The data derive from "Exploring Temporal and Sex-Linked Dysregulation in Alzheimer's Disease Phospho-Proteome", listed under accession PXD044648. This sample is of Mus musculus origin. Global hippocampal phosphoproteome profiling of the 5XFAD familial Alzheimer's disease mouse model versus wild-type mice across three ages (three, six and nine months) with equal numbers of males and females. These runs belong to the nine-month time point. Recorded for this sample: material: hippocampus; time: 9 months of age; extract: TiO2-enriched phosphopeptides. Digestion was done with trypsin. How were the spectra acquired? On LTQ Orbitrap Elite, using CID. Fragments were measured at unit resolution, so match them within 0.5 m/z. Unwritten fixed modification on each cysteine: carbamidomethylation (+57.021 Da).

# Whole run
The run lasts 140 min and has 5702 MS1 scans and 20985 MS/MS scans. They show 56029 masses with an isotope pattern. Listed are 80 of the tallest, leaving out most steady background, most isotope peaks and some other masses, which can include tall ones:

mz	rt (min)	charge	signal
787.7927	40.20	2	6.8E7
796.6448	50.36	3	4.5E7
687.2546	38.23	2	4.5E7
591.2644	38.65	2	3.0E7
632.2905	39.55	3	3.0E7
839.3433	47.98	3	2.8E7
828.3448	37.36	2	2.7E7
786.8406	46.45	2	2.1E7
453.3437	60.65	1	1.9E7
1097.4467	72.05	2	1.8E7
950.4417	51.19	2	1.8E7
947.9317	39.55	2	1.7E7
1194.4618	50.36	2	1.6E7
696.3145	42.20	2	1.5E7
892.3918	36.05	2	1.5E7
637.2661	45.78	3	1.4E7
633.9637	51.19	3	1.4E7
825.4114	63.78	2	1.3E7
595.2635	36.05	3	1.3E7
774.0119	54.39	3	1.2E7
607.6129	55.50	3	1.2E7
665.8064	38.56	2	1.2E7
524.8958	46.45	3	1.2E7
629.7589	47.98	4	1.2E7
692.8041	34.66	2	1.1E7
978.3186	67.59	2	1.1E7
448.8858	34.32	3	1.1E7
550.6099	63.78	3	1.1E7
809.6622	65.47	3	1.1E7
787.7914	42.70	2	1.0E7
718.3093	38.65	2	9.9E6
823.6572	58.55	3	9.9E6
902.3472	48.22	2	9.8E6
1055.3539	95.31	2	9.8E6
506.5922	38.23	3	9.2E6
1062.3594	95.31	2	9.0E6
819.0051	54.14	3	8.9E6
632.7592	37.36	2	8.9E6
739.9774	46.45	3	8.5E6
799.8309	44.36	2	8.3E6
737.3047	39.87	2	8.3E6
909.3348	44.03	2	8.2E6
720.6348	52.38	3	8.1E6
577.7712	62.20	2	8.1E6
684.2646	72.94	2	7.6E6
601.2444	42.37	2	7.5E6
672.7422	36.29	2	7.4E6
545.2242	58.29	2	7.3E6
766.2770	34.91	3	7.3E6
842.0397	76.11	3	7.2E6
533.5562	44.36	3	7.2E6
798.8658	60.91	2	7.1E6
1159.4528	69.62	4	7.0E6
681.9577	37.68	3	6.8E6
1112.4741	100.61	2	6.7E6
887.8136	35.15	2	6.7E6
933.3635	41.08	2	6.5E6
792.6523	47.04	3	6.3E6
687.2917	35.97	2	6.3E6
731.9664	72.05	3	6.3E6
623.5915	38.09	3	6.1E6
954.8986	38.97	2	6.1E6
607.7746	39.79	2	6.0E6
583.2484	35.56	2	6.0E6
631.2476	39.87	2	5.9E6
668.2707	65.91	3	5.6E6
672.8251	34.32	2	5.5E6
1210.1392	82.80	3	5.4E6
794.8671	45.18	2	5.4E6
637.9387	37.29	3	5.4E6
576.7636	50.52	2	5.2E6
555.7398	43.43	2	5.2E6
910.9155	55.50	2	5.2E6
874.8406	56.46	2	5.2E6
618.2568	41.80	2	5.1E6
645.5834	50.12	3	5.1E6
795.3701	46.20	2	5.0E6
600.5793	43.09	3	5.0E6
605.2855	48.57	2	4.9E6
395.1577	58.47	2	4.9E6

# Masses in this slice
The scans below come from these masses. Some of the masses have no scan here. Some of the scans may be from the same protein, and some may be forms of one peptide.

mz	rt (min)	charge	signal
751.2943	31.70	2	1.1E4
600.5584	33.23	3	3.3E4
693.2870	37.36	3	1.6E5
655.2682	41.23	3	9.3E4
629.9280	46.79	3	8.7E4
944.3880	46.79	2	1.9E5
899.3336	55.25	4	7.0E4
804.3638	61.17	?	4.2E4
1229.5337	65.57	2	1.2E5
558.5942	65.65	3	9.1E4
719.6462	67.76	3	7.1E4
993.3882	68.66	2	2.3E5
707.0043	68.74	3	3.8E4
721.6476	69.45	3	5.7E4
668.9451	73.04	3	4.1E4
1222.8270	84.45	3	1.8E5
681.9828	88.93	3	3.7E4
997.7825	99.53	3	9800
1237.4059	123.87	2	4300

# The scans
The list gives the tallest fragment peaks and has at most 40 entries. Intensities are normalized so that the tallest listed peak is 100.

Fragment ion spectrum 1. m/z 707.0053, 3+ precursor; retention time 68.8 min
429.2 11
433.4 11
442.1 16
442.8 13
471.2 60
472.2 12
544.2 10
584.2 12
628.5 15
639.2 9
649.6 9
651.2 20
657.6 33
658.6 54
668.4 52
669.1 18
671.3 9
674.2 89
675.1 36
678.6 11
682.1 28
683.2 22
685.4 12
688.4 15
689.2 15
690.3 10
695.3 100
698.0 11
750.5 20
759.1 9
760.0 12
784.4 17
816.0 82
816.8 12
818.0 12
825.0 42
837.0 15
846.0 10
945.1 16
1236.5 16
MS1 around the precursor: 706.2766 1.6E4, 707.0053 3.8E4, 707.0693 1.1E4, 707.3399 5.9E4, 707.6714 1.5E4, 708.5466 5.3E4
Identified fragments: 471.2: y4, 685.4: y6, 657.6: y12^2, 846.0: y15^2, 429.2: b4, 639.2: b6, 1236.5: b11, 825.0: b15^2, 837.0: y15-H2O^2, 945.1: y17-H2O^2, 658.6: b12-H2O^2, 669.1: b13-H3PO4^2, 816.0: b15-H2O^2, 674.2: precursor-H3PO4^3, 472.2: y4 isotope
Match: VLDTPLS(ph)EGDEPTTLPAQR
Conf.: 0.75
Next best: VLDT(ph)PLSEGDEPTTLPAQR (0.15)
Positional isomers that this scan does not fully resolve.
From: Spectrin beta chain (Sptb, Q3UGX2)

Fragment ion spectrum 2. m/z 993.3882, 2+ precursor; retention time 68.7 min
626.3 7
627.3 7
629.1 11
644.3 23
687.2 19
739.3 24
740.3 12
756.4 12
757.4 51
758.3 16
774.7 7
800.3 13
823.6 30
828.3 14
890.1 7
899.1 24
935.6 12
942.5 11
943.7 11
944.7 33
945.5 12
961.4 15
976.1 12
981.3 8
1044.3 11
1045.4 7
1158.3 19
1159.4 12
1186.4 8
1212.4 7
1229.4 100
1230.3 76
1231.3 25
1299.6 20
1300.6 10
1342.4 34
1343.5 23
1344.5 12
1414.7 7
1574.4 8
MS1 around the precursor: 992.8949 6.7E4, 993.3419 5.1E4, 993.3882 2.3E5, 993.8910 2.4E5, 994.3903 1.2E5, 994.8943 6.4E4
Identified fragments: no assignments
Match: no peptide assigned

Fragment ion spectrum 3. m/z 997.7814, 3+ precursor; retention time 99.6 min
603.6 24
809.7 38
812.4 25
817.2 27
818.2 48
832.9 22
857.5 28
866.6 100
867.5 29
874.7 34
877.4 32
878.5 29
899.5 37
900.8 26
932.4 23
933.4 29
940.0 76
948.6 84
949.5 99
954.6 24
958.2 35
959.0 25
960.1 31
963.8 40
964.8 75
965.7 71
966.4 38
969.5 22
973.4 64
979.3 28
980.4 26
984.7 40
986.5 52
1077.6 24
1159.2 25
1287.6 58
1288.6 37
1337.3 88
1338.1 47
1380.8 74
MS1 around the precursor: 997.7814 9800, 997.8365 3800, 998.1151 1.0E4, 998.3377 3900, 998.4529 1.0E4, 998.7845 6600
Identified fragments: 877.4: y8, 948.6: y9, 1077.6: y10, 984.7: b9, 958.2: b19^2, 1159.2: b23^2, 1287.6: b25^2, 1337.3: b26^2, 1380.8: b27^2
Match: LDSPPPS(ph)PITEASEAAEAAEADSWAVSGR
Conf.: 0.25
Next best: LDS(ph)PPPSPITEASEAAEAAEADSWAVSGR (0.25)
Positional isomers that this scan does not fully resolve.
From: 182 kDa tankyrase-1-binding protein (Tnks1bp1, P58871), if the peptide is right

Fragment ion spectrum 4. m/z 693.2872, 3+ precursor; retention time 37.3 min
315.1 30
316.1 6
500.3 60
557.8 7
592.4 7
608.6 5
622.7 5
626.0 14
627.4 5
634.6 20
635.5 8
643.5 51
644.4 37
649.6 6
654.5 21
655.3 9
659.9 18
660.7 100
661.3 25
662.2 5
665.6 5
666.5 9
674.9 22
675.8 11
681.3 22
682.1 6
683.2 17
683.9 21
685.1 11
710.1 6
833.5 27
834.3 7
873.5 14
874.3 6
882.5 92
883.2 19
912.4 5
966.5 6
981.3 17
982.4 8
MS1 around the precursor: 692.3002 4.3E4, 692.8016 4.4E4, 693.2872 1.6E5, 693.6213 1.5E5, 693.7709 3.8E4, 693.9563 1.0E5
Identified fragments: 315.1: y3, 500.3: y9^2, 710.1: y12^2, 912.4: b9, 882.5: b16^2, 966.5: b18^2, 592.4: y11-H3PO4^2, 833.5: b16-H3PO4^2, 873.5: b16-H2O^2, 660.7: precursor-H3PO4^3
Match: GGSSEELHDS(ph)PRDNSDPAK
Conf.: 0.80
Next best: none
From: Hepatoma-derived growth factor-related protein 2 (Hdgfl2, Q3UMU9), if the peptide is right

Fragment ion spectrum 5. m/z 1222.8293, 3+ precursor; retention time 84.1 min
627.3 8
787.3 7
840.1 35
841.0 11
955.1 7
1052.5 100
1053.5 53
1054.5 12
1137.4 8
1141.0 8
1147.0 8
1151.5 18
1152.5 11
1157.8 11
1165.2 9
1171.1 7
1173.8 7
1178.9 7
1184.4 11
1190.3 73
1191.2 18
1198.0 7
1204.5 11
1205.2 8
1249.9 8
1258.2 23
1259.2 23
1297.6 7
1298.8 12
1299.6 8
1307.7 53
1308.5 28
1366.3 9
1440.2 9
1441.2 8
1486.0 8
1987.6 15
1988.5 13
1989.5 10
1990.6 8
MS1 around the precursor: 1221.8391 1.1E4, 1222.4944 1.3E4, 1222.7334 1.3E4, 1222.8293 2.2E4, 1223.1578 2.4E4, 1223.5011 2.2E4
Identified fragments: 1052.5: y10, 1151.5: y11, 1440.2: y26^2, 787.3: b7, 1987.6: b18, 1165.2: b21^2, 1307.7: b23^2, 627.3: y6-NH3, 1147.0: y21-H3PO4^2, 840.1: y8 or y15^2, 1190.3: precursor-H3PO4^3, 1053.5: y10 isotope, 1152.5: y11 isotope, 1988.5: b18 isotope
Match: TDPACLETGQDSEDDS(ph)GEPEDWVPDPVDADPVK as its M+1 isotope
Conf.: 0.30
Next best: TDPACLETGQDS(ph)EDDSGEPEDWVPDPVDADPVK as its M+1 isotope (0.20); TDPACLET(ph)GQDSEDDSGEPEDWVPDPVDADPVK as its M+1 isotope (0.05)
Positional isomers that this scan does not fully resolve.
From: Anaphase-promoting complex subunit 2 (Anapc2, Q8BZQ7), if the peptide is right

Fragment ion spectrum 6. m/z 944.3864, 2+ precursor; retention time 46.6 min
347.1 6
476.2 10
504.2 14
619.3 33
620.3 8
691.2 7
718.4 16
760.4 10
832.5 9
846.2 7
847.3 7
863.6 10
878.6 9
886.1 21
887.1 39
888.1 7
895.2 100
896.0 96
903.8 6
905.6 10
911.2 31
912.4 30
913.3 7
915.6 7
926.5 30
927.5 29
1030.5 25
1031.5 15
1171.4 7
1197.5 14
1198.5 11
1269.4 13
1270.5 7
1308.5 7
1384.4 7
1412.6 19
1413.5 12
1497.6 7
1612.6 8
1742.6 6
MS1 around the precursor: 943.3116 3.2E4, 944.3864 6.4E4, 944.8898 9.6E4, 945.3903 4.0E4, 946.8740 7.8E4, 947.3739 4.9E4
Identified fragments: 504.2: y4, 619.3: y5, 718.4: y6, 832.5: y7, 1030.5: y9, 1197.5: y10, 1412.6: y12, 1612.6: y14, 347.1: b3, 476.2: b4, 691.2: b6, 1269.4: b11, 1384.4: b12, 1497.6: b13, 1308.5: y11-NH3, 760.4: b7-H3PO4, 1171.4: b11-H3PO4, 895.2: precursor-H3PO4^2, 620.3: y5 isotope, 1031.5: y9 isotope, 1198.5: y10 isotope, 1270.5: b11 isotope, 1413.5: y12 isotope
Match: M(ox)QAESQS(ph)PTNVDLEDK
Conf.: 0.99
Next best: none
From: 182 kDa tankyrase-1-binding protein (Tnks1bp1, P58871)

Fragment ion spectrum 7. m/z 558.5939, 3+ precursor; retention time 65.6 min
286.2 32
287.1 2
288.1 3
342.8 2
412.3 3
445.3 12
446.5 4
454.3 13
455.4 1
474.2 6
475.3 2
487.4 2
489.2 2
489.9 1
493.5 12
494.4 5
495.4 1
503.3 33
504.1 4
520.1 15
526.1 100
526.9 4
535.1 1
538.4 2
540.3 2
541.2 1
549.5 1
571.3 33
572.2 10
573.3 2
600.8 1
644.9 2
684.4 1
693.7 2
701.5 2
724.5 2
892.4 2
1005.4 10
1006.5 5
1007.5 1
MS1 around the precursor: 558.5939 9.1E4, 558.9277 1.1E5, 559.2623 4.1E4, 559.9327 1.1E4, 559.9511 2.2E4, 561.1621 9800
Identified fragments: 288.1: y2, 474.2: y4, 571.3: y5, 286.2: y5^2, 724.5: y12^2, 412.3: b7^2, 892.4: b8-H3PO4, 1005.4: b9-H3PO4, 503.3: b9-H3PO4^2, 644.9: b12-H3PO4^2, 526.1: precursor-H3PO4^3, 475.3: y4 isotope, 572.2: y5 isotope, 1006.5: b9-H3PO4 isotope
Match: LLRSS(ph)ADS(ph)LPGELR
Conf.: 0.45
Next best: LLRS(ph)SADS(ph)LPGELR (0.40); LLRS(ph)S(ph)ADSLPGELR (0.10)
Positional isomers that this scan does not fully resolve.
From: Nuclear receptor coactivator 5 (Ncoa5, B7ZC24)

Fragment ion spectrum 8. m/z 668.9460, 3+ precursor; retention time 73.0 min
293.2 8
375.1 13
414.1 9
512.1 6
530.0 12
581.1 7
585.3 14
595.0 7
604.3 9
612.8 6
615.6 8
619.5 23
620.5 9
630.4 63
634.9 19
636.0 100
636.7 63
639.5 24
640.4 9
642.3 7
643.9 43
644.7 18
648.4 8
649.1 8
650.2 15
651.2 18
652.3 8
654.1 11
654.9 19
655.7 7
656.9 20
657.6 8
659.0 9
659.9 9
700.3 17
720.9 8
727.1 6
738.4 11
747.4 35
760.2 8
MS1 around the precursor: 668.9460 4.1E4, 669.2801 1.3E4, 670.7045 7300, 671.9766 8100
Identified fragments: 375.1: y3, 585.3: y5, 293.2: y5^2, 700.3: y6, 615.6: y11^2, 747.4: y13^2, 512.1: b5, 414.1: b5-H3PO4, 581.1: b6-H3PO4, 604.3: b12-H3PO4^2, 636.0: precursor-H3PO4^3
Match: SS(ph)GSLS(ph)PGLETEDPLEAR
Conf.: 0.30
Next best: S(ph)SGSLS(ph)PGLETEDPLEAR (0.20); SSGS(ph)LS(ph)PGLETEDPLEAR (0.10); SS(ph)GSLSPGLET(ph)EDPLEAR (0.05)
Positional isomers that this scan does not fully resolve.
From: 182 kDa tankyrase-1-binding protein (Tnks1bp1, P58871), if the peptide is right

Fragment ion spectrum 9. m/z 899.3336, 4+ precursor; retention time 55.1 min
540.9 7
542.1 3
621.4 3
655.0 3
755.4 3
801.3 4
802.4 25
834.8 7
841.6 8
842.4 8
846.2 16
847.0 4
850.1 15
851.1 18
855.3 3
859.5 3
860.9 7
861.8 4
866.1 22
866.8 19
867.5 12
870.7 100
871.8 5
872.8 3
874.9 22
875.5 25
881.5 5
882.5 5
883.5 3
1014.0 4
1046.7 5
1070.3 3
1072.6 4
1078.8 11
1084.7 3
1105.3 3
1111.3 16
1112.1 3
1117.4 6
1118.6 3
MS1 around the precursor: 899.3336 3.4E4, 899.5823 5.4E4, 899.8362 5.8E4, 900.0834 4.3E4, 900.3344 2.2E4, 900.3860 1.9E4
Identified fragments: 1072.6: y17^2, 1078.8: b28^3, 867.5: b16^2 or y14^2, 874.9: precursor-H3PO4^4
Match: EGEAAGGDHET(ph)ESTS(ph)DKET(ph)DIDDRYGDLDAR
Conf.: 0.15
Next best: EGEAAGGDHET(ph)ES(ph)TSDKET(ph)DIDDRYGDLDAR (0.10); EGEAAGGDHETES(ph)TS(ph)DKET(ph)DIDDRYGDLDAR (0.10); EGEAAGGDHET(ph)EST(ph)SDKET(ph)DIDDRYGDLDAR (0.05)
Positional isomers that this scan does not fully resolve.
From: Phosphatidate cytidylyltransferase 1 (Cds1, P98191), if the peptide is right

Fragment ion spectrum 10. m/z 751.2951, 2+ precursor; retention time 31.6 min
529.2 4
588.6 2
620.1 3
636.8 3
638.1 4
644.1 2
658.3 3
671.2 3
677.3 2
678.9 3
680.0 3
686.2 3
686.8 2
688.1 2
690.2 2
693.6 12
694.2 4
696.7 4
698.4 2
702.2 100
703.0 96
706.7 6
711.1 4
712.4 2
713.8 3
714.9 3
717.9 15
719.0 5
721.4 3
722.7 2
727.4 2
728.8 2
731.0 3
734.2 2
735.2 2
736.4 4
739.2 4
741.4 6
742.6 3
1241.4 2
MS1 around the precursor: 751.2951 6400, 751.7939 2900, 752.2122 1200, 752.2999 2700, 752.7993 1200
Identified fragments: 620.1: y6, 529.2: b5, 658.3: b6, 1241.4: b11, 702.2: precursor-H3PO4^2
Match: GRAEDEGS(ph)TEEGGK
Conf.: 0.70
Next best: GRAEDEGST(ph)EEGGK (0.15)
Positional isomers that this scan does not fully resolve.
From: Transcription elongation factor A protein-like 5 (Tceal5, Q8CCT4)

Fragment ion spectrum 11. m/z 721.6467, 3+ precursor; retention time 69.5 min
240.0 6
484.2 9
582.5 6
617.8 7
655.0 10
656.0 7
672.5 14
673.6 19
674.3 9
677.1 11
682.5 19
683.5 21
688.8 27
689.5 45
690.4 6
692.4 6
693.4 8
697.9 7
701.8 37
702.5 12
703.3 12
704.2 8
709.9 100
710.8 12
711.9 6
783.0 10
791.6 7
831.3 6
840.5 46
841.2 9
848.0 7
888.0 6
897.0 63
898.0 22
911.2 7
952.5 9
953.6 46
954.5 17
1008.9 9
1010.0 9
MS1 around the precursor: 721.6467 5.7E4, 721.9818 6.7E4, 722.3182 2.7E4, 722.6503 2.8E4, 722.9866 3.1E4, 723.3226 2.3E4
Identified fragments: 831.3: y7, 783.0: y14^2, 840.5: y15^2, 897.0: y16^2, 953.6: y17^2, 1010.0: y18^2, 484.2: b5, 952.5: b18^2, 1008.9: b19^2, 791.6: y15-H3PO4^2, 848.0: y16-H3PO4^2, 888.0: y16-H2O^2, 240.0: b3-H2O, 582.5: b12-H3PO4^2, 617.8: b13-H3PO4^2
Match: GSIILDSGHLS(ph)TASSS(ph)DDLK
Conf.: 0.20
Next best: GSIILDSGHLS(ph)TASS(ph)SDDLK (0.20); GSIILDSGHLS(ph)TAS(ph)SSDDLK (0.15); GSIILDSGHLST(ph)ASSS(ph)DDLK (0.05)
Positional isomers that this scan does not fully resolve.
From: Unconventional myosin-XVIIIa (Myo18a, Q9JMH9), if the peptide is right

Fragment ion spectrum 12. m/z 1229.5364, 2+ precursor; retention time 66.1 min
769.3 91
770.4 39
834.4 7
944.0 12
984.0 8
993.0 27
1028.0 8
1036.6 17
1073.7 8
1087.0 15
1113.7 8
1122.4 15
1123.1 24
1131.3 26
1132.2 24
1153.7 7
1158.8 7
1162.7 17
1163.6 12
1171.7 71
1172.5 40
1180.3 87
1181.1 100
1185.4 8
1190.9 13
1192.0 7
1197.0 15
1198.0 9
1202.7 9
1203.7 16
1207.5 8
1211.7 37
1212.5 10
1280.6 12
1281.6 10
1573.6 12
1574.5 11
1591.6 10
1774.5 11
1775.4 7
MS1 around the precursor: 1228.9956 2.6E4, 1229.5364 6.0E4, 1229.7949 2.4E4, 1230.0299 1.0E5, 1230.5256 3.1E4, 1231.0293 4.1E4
Identified fragments: 769.3: y7, 1131.3: y9, 1774.5: y15, 993.0: y17^2, 1036.6: y18^2, 1087.0: y19^2, 1122.4: y20^2, 1171.7: y21^2, 1573.6: y13-NH3, 944.0: y17-H3PO4^2, 984.0: y17-H2O^2, 1073.7: y20-H3PO4^2, 1591.6: b15-H3PO4, 1180.3: precursor-H3PO4^2, 770.4: y7 isotope, 1574.5: y13-NH3 isotope, 1775.4: y15 isotope
Match: DVATSPISPTENN(deam)T(ph)T(ph)PPDALTR
Conf.: 0.45
Next best: DVATSPISPTEN(deam)NT(ph)T(ph)PPDALTR (0.05)
From: non-specific serine/threonine protein kinase (Pak1, G5E884), if the peptide is right

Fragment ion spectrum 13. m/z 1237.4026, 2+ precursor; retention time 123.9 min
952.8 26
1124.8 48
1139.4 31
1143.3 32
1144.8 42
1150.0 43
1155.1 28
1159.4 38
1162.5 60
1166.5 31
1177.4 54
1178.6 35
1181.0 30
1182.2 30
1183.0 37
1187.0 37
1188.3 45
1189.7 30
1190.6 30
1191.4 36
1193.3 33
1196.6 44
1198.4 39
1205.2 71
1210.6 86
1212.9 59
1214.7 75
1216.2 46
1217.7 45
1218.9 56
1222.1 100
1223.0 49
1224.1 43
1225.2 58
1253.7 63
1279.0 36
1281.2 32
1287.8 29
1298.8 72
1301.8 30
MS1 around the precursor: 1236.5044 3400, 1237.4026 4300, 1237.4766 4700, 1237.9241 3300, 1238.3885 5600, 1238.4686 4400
Identified fragments: no assignments
Match: no confident match

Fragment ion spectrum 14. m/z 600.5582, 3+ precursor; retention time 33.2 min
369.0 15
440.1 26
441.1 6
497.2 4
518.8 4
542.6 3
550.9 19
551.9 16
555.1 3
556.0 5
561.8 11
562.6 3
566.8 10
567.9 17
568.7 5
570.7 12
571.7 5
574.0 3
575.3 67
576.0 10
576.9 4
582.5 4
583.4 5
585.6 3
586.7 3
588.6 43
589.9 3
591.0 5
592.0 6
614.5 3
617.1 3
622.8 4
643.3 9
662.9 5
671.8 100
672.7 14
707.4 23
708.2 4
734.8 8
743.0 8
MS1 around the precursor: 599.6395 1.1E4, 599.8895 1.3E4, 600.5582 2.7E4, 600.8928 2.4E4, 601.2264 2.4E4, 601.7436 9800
Identified fragments: 617.1: y5, 643.3: y11^2, 671.8: y12^2, 707.4: y13^2, 743.0: y14^2, 622.8: y12-H3PO4^2, 369.0: b4-H2O, 497.2: b6-H2O, 440.1: b5-H2O or y8-H3PO4^2, 567.9: precursor-H3PO4^3
Match: EGEAAGGDHETESTS(ph)DK
Conf.: 0.35
Next best: EGEAAGGDHETES(ph)TSDK (0.30); EGEAAGGDHETEST(ph)SDK (0.15); EGEAAGGDHET(ph)ESTSDK (0.10)
Positional isomers that this scan does not fully resolve.
From: Phosphatidate cytidylyltransferase 1 (Cds1, P98191)

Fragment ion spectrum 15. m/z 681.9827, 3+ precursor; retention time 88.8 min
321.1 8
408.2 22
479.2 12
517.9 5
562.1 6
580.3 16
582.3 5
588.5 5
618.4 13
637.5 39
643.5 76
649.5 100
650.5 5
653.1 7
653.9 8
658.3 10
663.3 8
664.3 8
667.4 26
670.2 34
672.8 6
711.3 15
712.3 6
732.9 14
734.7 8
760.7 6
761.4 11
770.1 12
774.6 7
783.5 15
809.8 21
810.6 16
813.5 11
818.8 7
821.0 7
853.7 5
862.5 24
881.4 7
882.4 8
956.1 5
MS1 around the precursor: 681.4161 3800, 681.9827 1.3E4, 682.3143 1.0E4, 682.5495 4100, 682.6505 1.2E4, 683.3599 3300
Identified fragments: 321.1: y3, 479.2: y5, 580.3: y6, 711.3: y7, 881.4: y9, 517.9: b10^2, 582.3: b11^2, 667.4: b13^2, 732.9: b14^2, 783.5: b15^2, 818.8: b16^2, 862.5: b17^2, 618.4: b13-H3PO4^2, 658.3: b13-H2O^2, 734.7: b15-H3PO4^2, 809.8: b16-H2O^2, 813.5: b17-H3PO4^2, 408.2: y4 or b5-H3PO4, 761.4: y15-NH3^2 or y15-H2O^2, 770.1: y15^2 or b16-H3PO4^2, 649.5: precursor-H3PO4^3, 712.3: y7 isotope
Match: S(ph)PPSGSQSLLEGIMTASSSK
Conf.: 0.35
Next best: SPPSGSQS(ph)LLEGIMTASSSK (0.30); SPPSGS(ph)QSLLEGIMTASSSK (0.20); SPPS(ph)GSQSLLEGIMTASSSK (0.05)
Positional isomers that this scan does not fully resolve.
From: 182 kDa tankyrase-1-binding protein (Tnks1bp1, P58871)

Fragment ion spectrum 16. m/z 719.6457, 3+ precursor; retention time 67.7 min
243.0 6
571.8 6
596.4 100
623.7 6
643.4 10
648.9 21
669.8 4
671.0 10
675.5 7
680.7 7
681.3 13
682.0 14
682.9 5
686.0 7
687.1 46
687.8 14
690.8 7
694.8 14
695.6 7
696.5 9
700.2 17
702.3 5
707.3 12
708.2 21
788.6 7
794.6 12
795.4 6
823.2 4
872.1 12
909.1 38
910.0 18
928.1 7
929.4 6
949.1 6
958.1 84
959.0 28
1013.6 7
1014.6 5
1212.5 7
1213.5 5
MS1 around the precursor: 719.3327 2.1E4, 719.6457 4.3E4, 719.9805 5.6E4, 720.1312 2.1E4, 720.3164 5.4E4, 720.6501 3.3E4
Identified fragments: 623.7: y11^2, 681.3: y12^2, 872.1: y15^2, 929.4: y16^2, 958.1: y17^2, 243.0: b2, 928.1: b16^2, 823.2: y15-H3PO4^2, 909.1: y17-H3PO4^2, 949.1: y17-H2O^2, 687.1: precursor-H3PO4^3
Match: LEGDS(ph)DVDSELEDRVDGVK
Conf.: 0.90
Next best: none
From: Unconventional myosin-XVIIIa (Myo18a, Q9JMH9)

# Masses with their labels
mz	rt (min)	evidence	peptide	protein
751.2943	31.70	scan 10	GRAEDEGS(ph)TEEGGK (site uncertain)	Tceal5
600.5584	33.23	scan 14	EGEAAGGDHETESTS(ph)DK (site uncertain)	Cds1
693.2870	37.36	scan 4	GGSSEELHDS(ph)PRDNSDPAK (uncertain)	Hdgfl2, if the peptide is right
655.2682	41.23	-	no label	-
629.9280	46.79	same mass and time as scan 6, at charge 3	M(ox)QAESQS(ph)PTNVDLEDK	Tnks1bp1
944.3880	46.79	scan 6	M(ox)QAESQS(ph)PTNVDLEDK	Tnks1bp1
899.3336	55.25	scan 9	EGEAAGGDHET(ph)ESTS(ph)DKET(ph)DIDDRYGDLDAR (only a guess)	Cds1, if the peptide is right
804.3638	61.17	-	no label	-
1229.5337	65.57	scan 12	DVATSPISPTENN(deam)T(ph)T(ph)PPDALTR (only a guess)	Pak1, if the peptide is right
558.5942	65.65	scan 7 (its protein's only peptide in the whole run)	LLRSS(ph)ADS(ph)LPGELR (site uncertain)	Ncoa5 (rests on one peptide)
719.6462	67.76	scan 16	LEGDS(ph)DVDSELEDRVDGVK	Myo18a
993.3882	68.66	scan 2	no label	-
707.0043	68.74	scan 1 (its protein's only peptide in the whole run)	VLDTPLS(ph)EGDEPTTLPAQR (site uncertain)	Sptb (rests on one peptide)
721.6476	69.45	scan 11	GSIILDSGHLS(ph)TASSS(ph)DDLK (only a guess)	Myo18a, if the peptide is right
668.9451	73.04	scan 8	SS(ph)GSLS(ph)PGLETEDPLEAR (only a guess)	Tnks1bp1, if the peptide is right
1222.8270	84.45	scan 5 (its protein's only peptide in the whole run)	TDPACLETGQDSEDDS(ph)GEPEDWVPDPVDADPVK as its M+1 isotope (only a guess)	Anapc2, if the peptide is right (rests on one peptide)
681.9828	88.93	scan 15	S(ph)PPSGSQSLLEGIMTASSSK (site uncertain)	Tnks1bp1
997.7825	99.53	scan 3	LDSPPPS(ph)PITEASEAAEAAEADSWAVSGR (only a guess)	Tnks1bp1, if the peptide is right
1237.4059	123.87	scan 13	no label	-

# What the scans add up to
- Scans 6 and 15: 2 peptides of 182 kDa tankyrase-1-binding protein (Tnks1bp1, P58871). These scans cover residues 1057-1072 and 1437-1456 of its 1720 residues. Scans 3 and 8 may belong here too.